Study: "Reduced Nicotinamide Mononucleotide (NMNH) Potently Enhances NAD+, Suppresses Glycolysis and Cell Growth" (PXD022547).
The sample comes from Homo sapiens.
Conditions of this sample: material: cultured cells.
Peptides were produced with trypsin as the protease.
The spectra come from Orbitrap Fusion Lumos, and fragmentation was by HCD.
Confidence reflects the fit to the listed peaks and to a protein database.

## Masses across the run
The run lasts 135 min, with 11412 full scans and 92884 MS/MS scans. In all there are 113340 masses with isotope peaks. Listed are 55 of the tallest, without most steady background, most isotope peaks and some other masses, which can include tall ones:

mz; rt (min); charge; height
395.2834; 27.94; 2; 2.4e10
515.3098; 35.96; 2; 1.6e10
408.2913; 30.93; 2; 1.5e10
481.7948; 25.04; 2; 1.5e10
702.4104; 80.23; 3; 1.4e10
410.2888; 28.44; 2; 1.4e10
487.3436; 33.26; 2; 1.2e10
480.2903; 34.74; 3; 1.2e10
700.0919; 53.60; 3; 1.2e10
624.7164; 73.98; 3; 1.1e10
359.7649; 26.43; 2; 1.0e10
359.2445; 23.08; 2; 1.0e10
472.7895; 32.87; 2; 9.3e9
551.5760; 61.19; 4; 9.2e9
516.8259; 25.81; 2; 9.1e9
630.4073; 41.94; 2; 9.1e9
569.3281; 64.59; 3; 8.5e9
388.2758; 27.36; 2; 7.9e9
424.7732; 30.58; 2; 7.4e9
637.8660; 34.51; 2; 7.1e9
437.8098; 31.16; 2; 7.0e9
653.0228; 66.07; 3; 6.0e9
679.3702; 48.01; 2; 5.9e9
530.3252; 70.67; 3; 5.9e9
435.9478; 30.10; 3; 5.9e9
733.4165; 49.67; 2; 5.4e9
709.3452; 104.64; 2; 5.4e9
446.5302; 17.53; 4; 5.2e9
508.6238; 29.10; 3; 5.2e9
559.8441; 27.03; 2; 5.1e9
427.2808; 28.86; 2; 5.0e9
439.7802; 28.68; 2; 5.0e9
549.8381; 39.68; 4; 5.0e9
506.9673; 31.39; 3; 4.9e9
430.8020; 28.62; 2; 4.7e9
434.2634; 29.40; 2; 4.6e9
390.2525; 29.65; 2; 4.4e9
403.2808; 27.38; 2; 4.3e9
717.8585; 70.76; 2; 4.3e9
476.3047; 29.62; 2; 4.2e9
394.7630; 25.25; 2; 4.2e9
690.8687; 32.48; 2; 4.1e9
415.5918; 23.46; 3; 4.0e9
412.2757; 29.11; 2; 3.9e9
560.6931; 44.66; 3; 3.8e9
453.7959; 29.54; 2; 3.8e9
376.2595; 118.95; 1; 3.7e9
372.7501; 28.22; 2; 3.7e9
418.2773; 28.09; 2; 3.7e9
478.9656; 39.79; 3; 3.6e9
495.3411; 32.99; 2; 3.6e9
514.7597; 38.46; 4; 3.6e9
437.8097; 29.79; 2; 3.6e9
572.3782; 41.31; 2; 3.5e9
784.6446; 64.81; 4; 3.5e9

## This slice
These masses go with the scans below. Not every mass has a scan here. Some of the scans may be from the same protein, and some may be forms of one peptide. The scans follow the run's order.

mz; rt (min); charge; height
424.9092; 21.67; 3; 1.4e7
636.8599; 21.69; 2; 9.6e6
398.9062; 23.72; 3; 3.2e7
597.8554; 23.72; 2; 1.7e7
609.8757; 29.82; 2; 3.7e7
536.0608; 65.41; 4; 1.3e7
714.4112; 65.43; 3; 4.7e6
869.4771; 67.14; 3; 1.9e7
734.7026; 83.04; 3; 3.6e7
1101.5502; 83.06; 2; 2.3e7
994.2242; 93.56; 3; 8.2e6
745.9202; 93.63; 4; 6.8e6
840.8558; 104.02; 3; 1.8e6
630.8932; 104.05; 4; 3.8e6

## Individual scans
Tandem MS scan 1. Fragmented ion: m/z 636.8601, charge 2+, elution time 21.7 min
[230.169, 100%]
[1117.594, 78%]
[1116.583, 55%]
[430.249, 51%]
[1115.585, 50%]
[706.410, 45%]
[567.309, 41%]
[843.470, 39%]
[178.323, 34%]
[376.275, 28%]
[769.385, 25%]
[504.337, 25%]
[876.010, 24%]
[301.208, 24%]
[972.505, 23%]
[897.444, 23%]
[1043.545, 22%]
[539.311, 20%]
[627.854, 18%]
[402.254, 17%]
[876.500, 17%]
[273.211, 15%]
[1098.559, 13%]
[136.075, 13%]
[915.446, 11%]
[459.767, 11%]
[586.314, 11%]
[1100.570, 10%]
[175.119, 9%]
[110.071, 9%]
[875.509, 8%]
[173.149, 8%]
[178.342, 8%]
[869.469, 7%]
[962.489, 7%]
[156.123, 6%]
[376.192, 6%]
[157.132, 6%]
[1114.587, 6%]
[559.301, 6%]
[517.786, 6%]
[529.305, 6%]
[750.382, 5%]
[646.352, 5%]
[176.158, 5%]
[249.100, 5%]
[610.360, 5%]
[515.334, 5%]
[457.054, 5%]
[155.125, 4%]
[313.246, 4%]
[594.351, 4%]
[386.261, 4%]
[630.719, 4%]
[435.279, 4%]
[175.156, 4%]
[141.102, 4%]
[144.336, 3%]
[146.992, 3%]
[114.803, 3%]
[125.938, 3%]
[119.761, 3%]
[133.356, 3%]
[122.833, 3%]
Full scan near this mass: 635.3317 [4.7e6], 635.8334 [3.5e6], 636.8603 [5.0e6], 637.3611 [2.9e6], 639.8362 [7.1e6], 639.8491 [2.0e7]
What it could be: {"[+229.1629]-AEHAMQK[+229.1629]": 0.98}
Annotated peaks: {"376.275": "y1", "504.337": "y2", "706.410": "y4", "843.470": "y5", "972.505": "y6", "301.208": "b1", "430.249": "b2", "567.309": "b3", "769.385": "b5", "897.444": "b6", "376.192": "b5-H2O 2+", "273.211": "a1", "402.254": "a2", "539.311": "a3", "627.854": "precursor-H2O 2+", "110.071": "imm(H)", "230.169": "tag ion"}

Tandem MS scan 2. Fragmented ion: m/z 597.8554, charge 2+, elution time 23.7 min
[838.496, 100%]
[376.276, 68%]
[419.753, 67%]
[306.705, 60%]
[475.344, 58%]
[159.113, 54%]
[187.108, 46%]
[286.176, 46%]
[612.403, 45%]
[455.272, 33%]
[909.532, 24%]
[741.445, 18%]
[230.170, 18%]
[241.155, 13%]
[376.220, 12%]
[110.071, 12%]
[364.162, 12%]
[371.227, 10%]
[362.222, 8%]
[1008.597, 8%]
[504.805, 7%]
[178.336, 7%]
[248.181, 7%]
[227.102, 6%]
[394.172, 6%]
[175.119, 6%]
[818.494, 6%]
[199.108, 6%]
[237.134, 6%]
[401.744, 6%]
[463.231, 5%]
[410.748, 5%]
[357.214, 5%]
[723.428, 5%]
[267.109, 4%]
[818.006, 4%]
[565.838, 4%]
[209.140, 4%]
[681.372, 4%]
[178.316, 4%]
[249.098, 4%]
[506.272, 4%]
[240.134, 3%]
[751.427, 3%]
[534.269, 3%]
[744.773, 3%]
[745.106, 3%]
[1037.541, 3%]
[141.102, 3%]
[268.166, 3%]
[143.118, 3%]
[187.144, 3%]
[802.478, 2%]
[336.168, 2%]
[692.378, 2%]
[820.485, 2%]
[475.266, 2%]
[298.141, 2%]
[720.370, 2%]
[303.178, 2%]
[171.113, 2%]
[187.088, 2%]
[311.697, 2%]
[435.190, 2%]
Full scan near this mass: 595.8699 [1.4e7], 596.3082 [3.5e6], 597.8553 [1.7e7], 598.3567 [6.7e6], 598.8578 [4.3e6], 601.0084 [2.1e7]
What it could be: {"SVVAPEHVK[+229.1629]": 0.99}
Annotated peaks: {"376.276": "y1", "475.344": "y2", "612.403": "y3", "741.445": "y4", "371.227": "y4 2+", "838.496": "y5", "419.753": "y5 2+", "909.532": "y6", "455.272": "y6 2+", "1008.597": "y7", "504.805": "y7 2+", "187.108": "b2", "286.176": "b3", "357.214": "b4", "720.370": "b7", "723.428": "y4-H2O", "362.222": "y4-H2O 2+", "820.485": "y5-H2O", "410.748": "y5-H2O 2+", "268.166": "b3-H2O", "159.113": "a2", "143.118": "int VA-CO", "171.113": "int VA", "199.108": "int PE-CO", "209.140": "int HV-CO", "227.102": "int PE", "237.134": "int HV", "249.098": "int EH-H2O", "267.109": "int EH", "298.141": "int APE", "364.162": "int PEH", "463.231": "int PEHV", "110.071": "imm(H)", "230.170": "tag ion"}

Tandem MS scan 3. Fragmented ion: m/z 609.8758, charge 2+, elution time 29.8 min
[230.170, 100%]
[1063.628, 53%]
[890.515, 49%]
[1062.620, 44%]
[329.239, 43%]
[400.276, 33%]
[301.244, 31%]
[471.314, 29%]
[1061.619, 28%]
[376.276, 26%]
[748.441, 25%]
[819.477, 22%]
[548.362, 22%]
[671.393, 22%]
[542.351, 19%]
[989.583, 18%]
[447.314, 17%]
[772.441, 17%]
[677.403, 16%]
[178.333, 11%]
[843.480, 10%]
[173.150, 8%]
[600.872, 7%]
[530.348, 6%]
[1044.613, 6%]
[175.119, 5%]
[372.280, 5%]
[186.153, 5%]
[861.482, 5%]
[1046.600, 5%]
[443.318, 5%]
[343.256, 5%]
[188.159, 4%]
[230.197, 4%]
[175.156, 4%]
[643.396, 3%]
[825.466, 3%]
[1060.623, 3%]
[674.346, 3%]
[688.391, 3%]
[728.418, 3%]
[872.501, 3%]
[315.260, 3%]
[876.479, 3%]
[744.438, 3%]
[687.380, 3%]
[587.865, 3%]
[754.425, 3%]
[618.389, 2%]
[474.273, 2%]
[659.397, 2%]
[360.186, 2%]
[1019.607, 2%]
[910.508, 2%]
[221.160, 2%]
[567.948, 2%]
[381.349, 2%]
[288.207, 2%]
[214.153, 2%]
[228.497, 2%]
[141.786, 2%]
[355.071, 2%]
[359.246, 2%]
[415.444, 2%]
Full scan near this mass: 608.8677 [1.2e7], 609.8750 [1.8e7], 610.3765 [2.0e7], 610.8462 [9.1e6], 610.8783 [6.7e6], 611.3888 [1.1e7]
What it could be: {"[+229.1629]-VAAAETAK[+229.1629]": 0.99}
Annotated peaks: {"376.276": "y1", "447.314": "y2", "548.362": "y3", "677.403": "y4", "748.441": "y5", "819.477": "y6", "890.515": "y7", "329.239": "b1", "400.276": "b2", "471.314": "b3", "542.351": "b4", "671.393": "b5", "772.441": "b6", "843.480": "b7", "359.246": "y1-NH3", "530.348": "y3-H2O", "659.397": "y4-H2O", "872.501": "y7-H2O", "754.425": "b6-H2O", "825.466": "b7-H2O", "301.244": "a1", "372.280": "a2", "443.318": "a3", "643.396": "a5", "600.872": "precursor-H2O 2+", "230.170": "tag ion"}

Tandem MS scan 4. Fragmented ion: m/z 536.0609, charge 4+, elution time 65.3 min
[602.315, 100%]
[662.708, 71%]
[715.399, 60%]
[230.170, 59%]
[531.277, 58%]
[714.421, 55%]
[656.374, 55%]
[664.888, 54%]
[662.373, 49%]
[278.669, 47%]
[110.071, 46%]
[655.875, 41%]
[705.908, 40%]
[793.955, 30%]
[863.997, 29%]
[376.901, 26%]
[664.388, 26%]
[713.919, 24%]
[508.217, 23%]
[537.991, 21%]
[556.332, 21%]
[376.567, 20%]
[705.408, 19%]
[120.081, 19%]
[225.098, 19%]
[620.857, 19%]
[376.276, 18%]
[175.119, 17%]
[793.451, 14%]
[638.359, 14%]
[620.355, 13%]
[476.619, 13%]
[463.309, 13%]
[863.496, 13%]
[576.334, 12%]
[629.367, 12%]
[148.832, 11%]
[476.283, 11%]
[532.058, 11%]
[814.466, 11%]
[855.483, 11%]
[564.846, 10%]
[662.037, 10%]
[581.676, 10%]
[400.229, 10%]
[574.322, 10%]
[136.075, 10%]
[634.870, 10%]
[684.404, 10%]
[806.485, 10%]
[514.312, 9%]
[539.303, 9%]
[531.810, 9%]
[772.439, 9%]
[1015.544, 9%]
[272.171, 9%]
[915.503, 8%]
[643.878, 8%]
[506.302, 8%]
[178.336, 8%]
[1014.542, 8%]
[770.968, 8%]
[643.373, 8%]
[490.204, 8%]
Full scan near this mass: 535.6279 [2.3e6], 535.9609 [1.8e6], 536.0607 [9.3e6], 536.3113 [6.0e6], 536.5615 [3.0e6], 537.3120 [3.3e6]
What it could be: {"[+229.1629]-WDAIVAEVK[+229.1629]DRQPR": 0.99}
Annotated peaks: {"175.119": "y1", "272.171": "y2", "400.229": "y3", "556.332": "y4", "278.669": "y4 2+", "376.567": "y7 3+", "664.388": "y9 2+", "713.919": "y10 2+", "476.283": "y10 3+", "863.496": "y13 2+", "531.277": "b2", "602.315": "b3", "715.399": "b4", "814.466": "b5", "1014.542": "b7", "793.451": "b10 2+", "656.374": "b13 3+", "539.303": "y4-NH3", "506.302": "y6-NH3 2+", "620.355": "y8-NH3 2+", "655.875": "y9-NH3 2+", "705.408": "y10-NH3 2+", "574.322": "a3", "531.810": "precursor-NH3 4+", "230.170": "tag ion", "376.901": "y7 3+ iso1", "476.619": "y10 3+ iso1", "532.058": "precursor-NH3 4+ iso1", "620.857": "y8-NH3 2+ iso1", "1015.544": "b7 iso1"}

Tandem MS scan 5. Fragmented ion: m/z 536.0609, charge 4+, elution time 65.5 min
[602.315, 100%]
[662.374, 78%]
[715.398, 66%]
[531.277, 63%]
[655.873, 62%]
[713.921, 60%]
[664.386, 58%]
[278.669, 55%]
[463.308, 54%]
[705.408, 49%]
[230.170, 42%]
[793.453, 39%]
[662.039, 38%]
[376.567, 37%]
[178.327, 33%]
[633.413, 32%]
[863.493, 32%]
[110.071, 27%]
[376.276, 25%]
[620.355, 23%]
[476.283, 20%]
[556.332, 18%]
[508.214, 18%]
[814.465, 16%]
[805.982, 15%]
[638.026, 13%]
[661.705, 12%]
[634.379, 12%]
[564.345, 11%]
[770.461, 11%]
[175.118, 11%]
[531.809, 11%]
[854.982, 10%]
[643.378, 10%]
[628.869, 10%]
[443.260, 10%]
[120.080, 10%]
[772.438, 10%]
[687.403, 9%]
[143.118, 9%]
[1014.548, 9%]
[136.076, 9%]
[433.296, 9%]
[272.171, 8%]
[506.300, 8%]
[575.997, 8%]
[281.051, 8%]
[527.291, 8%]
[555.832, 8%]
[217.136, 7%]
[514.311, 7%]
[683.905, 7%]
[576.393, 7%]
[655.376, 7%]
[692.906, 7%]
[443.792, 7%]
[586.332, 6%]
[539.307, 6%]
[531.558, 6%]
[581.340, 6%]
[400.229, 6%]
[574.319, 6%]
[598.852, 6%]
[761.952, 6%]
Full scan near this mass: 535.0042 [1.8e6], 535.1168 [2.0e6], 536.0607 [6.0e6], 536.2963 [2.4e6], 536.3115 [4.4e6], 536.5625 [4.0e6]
Same precursor as scan 4 and at about the same time. Recurring here: that scan's y3, y4, y4 2+, y7 3+, y9 2+, y10 2+, y10 3+ and y13 2+.
What it could be: {"[+229.1629]-WDAIVAEVK[+229.1629]DRQPR": 0.99}
Annotated peaks: {"175.118": "y1", "272.171": "y2", "400.229": "y3", "556.332": "y4", "278.669": "y4 2+", "564.345": "y7 2+", "376.567": "y7 3+", "628.869": "y8 2+", "664.386": "y9 2+", "443.260": "y9 3+", "713.921": "y10 2+", "476.283": "y10 3+", "770.461": "y11 2+", "805.982": "y12 2+", "863.493": "y13 2+", "575.997": "y13 3+", "531.277": "b2", "602.315": "b3", "715.398": "b4", "814.465": "b5", "1014.548": "b7", "793.453": "b10 2+", "581.340": "b11 3+", "539.307": "y4-NH3", "506.300": "y6-NH3 2+", "555.832": "y7-NH3 2+", "620.355": "y8-NH3 2+", "655.376": "y9-H2O 2+", "655.873": "y9-NH3 2+", "705.408": "y10-NH3 2+", "761.952": "y11-NH3 2+", "854.982": "y13-NH3 2+", "574.319": "a3", "687.403": "a4", "531.558": "precursor-H2O 4+", "531.809": "precursor-NH3 4+", "230.170": "tag ion"}

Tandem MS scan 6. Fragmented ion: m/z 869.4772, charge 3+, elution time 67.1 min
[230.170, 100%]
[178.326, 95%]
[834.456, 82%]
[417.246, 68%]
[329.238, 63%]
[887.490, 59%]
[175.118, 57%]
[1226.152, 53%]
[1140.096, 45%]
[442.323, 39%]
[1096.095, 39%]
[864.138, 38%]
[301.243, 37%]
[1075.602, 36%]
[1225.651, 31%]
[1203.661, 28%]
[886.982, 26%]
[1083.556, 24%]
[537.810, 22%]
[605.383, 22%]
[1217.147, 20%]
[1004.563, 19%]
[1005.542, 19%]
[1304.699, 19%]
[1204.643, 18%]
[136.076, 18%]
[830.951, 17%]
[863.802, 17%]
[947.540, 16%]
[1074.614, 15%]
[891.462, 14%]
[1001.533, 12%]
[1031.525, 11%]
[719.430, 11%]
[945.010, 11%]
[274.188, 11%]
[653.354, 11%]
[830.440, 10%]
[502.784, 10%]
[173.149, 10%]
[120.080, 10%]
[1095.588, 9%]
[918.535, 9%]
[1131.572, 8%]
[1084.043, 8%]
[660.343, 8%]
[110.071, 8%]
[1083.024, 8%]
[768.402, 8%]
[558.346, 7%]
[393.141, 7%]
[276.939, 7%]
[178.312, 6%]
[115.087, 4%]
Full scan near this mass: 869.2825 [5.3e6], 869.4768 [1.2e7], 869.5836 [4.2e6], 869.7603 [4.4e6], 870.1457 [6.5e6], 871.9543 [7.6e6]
What it could be: {"[+229.1629]-VLYNDLGAQVTEGK[+229.1629]QDLER": 0.99}
Annotated peaks: {"175.118": "y1", "417.246": "y3", "660.343": "y5", "1074.614": "y7", "537.810": "y7 2+", "1304.699": "y9", "830.440": "y13 2+", "886.982": "y14 2+", "1001.533": "y16 2+", "329.238": "b1", "442.323": "b2", "605.383": "b3", "719.430": "b4", "834.456": "b5", "947.540": "b6", "1004.563": "b7", "1075.602": "b8", "1203.661": "b9", "1095.588": "b16 2+", "301.243": "a1", "863.802": "precursor-NH3 3+", "393.141": "int YND", "136.076": "imm(Y)", "230.170": "tag ion", "864.138": "precursor-NH3 3+ iso1"}

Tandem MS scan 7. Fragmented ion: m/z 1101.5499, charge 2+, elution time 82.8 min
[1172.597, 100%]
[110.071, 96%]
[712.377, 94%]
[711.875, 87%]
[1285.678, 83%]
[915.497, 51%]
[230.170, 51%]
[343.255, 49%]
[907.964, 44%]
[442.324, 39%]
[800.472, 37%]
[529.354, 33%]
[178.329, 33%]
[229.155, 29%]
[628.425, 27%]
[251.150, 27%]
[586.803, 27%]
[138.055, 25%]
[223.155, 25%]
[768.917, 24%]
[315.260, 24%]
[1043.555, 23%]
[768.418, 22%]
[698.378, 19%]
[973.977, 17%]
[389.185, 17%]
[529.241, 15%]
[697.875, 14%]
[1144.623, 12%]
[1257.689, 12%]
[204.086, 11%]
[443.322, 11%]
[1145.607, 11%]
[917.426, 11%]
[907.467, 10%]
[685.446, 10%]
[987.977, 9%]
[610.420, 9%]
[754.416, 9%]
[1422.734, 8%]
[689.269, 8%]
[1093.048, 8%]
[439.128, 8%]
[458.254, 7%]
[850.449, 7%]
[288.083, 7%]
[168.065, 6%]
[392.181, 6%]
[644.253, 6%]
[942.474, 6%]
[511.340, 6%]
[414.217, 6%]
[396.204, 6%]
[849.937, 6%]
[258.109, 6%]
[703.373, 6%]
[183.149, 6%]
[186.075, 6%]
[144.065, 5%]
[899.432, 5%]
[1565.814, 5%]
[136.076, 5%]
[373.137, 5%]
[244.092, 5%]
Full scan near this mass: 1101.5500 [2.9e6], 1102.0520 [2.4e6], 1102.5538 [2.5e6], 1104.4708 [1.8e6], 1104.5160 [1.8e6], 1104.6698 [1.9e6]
What it could be: {"[+229.1629]-IVSVGDDQEIHIYDC[+57.0215]PI": 0.99}
Annotated peaks: {"229.155": "y2", "389.185": "y3", "917.426": "y7", "343.255": "b1", "442.324": "b2", "529.354": "b3", "628.425": "b4", "685.446": "b5", "800.472": "b6", "915.497": "b7", "1043.555": "b8", "1172.597": "b9", "1285.678": "b10", "1422.734": "b11", "711.875": "b11 2+", "768.418": "b12 2+", "907.467": "b14 2+", "511.340": "b3-H2O", "610.420": "b4-H2O", "315.260": "a1", "1257.689": "a10", "1093.048": "precursor-NH3 2+", "223.155": "int IH-CO", "244.092": "int DQ", "251.150": "int IH", "258.109": "int QE", "288.083": "int GDD", "373.137": "int DQE", "392.181": "int IYD", "414.217": "int HIY", "439.128": "int YDC[+57.0215]", "529.241": "int HIYD", "110.071": "imm(H)", "136.076": "imm(Y)", "230.170": "tag ion", "712.377": "b11 2+ iso1", "768.917": "b12 2+ iso1"}

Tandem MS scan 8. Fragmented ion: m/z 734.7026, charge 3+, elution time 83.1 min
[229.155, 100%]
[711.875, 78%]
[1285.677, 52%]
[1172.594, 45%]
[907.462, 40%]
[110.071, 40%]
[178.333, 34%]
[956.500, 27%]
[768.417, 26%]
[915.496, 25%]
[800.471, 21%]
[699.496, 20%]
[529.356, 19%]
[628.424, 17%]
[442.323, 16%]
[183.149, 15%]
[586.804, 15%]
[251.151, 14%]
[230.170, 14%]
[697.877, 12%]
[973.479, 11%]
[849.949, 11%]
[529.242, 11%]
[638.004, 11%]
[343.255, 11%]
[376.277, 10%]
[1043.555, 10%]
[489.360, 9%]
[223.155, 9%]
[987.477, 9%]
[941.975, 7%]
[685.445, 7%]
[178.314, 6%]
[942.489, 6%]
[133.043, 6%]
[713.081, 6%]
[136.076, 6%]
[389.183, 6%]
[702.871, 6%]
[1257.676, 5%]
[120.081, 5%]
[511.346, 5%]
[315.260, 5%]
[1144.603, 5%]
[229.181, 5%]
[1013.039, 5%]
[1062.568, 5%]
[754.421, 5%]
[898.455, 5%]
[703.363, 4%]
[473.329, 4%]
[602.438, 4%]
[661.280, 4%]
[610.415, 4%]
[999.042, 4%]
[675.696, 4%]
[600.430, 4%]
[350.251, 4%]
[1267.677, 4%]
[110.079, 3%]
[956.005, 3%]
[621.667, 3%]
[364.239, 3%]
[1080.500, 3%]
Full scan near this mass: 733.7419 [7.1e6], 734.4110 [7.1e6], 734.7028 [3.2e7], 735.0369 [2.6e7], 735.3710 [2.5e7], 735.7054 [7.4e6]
The same neutral mass as scan 7, in a different charge state and at about the same time. Recurring here: scan 7's b8, b9, b10, b11 2+, b12 2+, b14 2+, y2 and y3.
What it could be: {"[+229.1629]-IVSVGDDQEIHIYDC[+57.0215]PI": 0.99}
Annotated peaks: {"229.155": "y2", "389.183": "y3", "343.255": "b1", "442.323": "b2", "529.356": "b3", "628.424": "b4", "685.445": "b5", "800.471": "b6", "915.496": "b7", "1043.555": "b8", "1172.594": "b9", "1285.677": "b10", "711.875": "b11 2+", "768.417": "b12 2+", "849.949": "b13 2+", "907.462": "b14 2+", "987.477": "b15 2+", "511.346": "b3-H2O", "610.415": "b4-H2O", "1267.677": "b10-H2O", "702.871": "b11-H2O 2+", "703.363": "b11-NH3 2+", "898.455": "b14-H2O 2+", "315.260": "a1", "600.430": "a4", "1144.603": "a9", "223.155": "int IH-CO", "251.151": "int IH", "529.242": "int HIYD", "110.071": "imm(H)", "133.043": "imm(C(cam))", "136.076": "imm(Y)", "230.170": "tag ion"}

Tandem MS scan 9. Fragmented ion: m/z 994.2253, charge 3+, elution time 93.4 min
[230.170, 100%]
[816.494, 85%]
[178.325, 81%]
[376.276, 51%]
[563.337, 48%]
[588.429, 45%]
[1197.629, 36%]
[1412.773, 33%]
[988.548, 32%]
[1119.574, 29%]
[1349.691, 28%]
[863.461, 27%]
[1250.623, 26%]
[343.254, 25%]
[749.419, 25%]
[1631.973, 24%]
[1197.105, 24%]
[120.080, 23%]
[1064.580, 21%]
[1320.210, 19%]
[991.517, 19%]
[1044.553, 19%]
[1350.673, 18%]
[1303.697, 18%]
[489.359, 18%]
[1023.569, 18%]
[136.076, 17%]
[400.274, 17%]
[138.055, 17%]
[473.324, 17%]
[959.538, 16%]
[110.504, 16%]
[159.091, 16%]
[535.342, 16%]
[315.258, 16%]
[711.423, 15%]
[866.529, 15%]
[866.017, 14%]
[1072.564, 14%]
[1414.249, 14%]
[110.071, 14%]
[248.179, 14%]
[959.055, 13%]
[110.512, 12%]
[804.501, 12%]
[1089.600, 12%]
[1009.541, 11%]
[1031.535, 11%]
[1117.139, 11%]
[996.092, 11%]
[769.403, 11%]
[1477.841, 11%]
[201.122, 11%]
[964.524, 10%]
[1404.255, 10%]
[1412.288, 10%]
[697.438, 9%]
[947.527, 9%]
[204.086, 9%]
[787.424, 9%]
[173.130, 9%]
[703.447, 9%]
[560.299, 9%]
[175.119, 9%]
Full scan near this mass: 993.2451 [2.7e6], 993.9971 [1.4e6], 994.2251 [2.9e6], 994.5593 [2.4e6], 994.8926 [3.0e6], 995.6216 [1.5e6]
What it could be: {"[+229.1629]-LGYWNQQMVPIK[+229.1629]EMTDVLK[+229.1629]": 0.99}
Annotated peaks: {"376.276": "y1", "489.359": "y2", "588.429": "y3", "703.447": "y4", "804.501": "y5", "1064.580": "y7", "711.423": "y8 2+", "1631.973": "y10", "816.494": "y10 2+", "866.017": "y11 2+", "343.254": "b1", "400.274": "b2", "563.337": "b3", "749.419": "b4", "863.461": "b5", "991.517": "b6", "1119.574": "b7", "1250.623": "b8", "1349.691": "b9", "959.055": "b12 2+", "1023.569": "b13 2+", "1197.105": "b16 2+", "315.258": "a1", "535.342": "a3", "988.548": "precursor-NH3 3+", "136.076": "imm(Y)", "159.091": "imm(W)", "230.170": "tag ion"}

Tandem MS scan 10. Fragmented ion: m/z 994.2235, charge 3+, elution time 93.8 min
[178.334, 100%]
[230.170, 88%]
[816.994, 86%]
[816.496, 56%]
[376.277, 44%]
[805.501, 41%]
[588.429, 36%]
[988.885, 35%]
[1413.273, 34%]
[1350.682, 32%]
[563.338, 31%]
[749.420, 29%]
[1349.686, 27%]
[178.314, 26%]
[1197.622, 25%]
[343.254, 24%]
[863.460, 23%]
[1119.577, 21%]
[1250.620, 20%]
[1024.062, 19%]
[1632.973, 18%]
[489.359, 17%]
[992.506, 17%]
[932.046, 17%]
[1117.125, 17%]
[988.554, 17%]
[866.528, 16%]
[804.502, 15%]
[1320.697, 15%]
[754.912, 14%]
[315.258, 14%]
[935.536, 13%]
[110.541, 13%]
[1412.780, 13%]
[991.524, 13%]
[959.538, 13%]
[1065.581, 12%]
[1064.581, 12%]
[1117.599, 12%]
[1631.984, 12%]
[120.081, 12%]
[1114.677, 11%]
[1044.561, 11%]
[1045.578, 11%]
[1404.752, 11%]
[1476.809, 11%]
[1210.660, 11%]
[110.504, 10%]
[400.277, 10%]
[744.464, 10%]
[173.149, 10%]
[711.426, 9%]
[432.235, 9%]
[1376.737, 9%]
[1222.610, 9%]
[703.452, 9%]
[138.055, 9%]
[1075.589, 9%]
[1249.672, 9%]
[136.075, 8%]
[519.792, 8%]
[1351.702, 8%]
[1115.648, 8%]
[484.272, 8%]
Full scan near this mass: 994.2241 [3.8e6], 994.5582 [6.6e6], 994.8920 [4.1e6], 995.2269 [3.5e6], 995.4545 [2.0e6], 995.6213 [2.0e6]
Same precursor as scan 9 and at about the same time. The peaks in common include scan 9's y2, y3, y4, y5, y7, y8 2+, y10 and y10 2+.
What it could be: {"[+229.1629]-LGYWNQQMVPIK[+229.1629]EMTDVLK[+229.1629]": 0.99}
Annotated peaks: {"376.277": "y1", "489.359": "y2", "588.429": "y3", "703.452": "y4", "804.502": "y5", "935.536": "y6", "1064.581": "y7", "711.426": "y8 2+", "1631.984": "y10", "816.496": "y10 2+", "343.254": "b1", "400.277": "b2", "563.338": "b3", "749.420": "b4", "863.460": "b5", "991.524": "b6", "1119.577": "b7", "1250.620": "b8", "1349.686": "b9", "315.258": "a1", "988.554": "precursor-NH3 3+", "136.075": "imm(Y)", "230.170": "tag ion", "816.994": "y10 2+ iso1", "988.885": "precursor-NH3 3+ iso1", "1065.581": "y7 iso1", "1350.682": "b9 iso1"}

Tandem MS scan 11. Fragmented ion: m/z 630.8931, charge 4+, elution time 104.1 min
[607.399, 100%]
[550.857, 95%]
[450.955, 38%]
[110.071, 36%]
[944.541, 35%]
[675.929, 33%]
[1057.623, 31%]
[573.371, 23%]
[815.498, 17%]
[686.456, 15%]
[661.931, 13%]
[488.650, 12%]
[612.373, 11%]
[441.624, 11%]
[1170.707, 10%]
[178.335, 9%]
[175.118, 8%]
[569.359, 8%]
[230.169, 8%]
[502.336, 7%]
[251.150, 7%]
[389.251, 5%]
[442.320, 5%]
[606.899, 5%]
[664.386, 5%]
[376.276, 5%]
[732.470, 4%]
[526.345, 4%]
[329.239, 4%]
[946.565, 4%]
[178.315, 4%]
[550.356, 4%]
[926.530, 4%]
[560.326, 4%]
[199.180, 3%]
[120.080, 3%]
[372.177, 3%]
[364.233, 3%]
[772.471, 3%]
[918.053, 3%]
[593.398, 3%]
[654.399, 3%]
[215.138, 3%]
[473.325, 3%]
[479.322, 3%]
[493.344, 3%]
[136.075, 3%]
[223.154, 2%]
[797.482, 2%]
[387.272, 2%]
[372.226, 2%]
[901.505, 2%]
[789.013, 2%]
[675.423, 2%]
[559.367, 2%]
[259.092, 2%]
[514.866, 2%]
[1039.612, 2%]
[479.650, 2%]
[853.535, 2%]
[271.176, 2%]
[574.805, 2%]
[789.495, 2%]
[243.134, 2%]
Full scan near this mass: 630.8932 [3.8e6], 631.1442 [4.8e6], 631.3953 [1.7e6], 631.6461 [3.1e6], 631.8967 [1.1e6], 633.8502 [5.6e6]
What it could be: {"[+229.1629]-VLVSK[+229.1629]DLHLLEEIALTLR": 0.99}
Annotated peaks: {"175.118": "y1", "389.251": "y3", "502.336": "y4", "573.371": "y5", "686.456": "y6", "815.498": "y7", "944.541": "y8", "1057.623": "y9", "1170.707": "y10", "329.239": "b1", "442.320": "b2", "493.344": "b5 2+", "550.857": "b6 2+", "607.399": "b7 2+", "675.929": "b8 2+", "450.955": "b8 3+", "732.470": "b9 2+", "488.650": "b9 3+", "789.013": "b10 2+", "526.345": "b10 3+", "853.535": "b11 2+", "569.359": "b11 3+", "918.053": "b12 2+", "612.373": "b12 3+", "271.176": "y2-NH3", "372.226": "y3-NH3", "797.482": "y7-H2O", "926.530": "y8-H2O", "1039.612": "y9-H2O", "215.138": "int LT", "223.154": "int LH-CO", "243.134": "int LE", "251.150": "int LH", "259.092": "int EE", "364.233": "int LHL", "372.177": "int LEE", "560.326": "int SK[+229.1629]D", "110.071": "imm(H)", "230.169": "tag ion"}

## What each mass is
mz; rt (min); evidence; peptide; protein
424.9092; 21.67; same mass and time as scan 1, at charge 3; [+229.1629]-AEHAMQK[+229.1629]; UTRN
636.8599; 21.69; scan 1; [+229.1629]-AEHAMQK[+229.1629]; UTRN
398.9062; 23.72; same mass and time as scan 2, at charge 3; SVVAPEHVK[+229.1629]; SUPT5H
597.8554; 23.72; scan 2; SVVAPEHVK[+229.1629]; SUPT5H
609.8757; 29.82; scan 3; [+229.1629]-VAAAETAK[+229.1629]; UTRN (or a close relative)
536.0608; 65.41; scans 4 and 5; [+229.1629]-WDAIVAEVK[+229.1629]DRQPR; UTRN
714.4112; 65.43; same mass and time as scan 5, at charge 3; [+229.1629]-WDAIVAEVK[+229.1629]DRQPR; UTRN
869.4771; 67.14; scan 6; [+229.1629]-VLYNDLGAQVTEGK[+229.1629]QDLER; UTRN
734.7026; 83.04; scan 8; [+229.1629]-IVSVGDDQEIHIYDC[+57.0215]PI; SKIC8
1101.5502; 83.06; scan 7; [+229.1629]-IVSVGDDQEIHIYDC[+57.0215]PI; SKIC8
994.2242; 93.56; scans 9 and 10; [+229.1629]-LGYWNQQMVPIK[+229.1629]EMTDVLK[+229.1629]; SUPT5H
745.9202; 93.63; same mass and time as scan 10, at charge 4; [+229.1629]-LGYWNQQMVPIK[+229.1629]EMTDVLK[+229.1629]; SUPT5H
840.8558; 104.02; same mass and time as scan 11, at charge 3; [+229.1629]-VLVSK[+229.1629]DLHLLEEIALTLR; UTRN
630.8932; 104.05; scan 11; [+229.1629]-VLVSK[+229.1629]DLHLLEEIALTLR; UTRN

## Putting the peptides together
- Scans 1, 3, 4, 5, 6 and 11: 5 peptides of Utrophin (UTRN, P46939). These scans cover residues 1002-1019, 1523-1541, 2065-2078, 2103-2109 and 3058-3065 of its 3433 residues. 1 of the peptides could also come from a close relative.
- Scans 2, 9 and 10: 2 peptides of Transcription elongation factor SPT5 (SUPT5H, O00267). These scans cover residues 214-222 and 247-265 of its 1087 residues.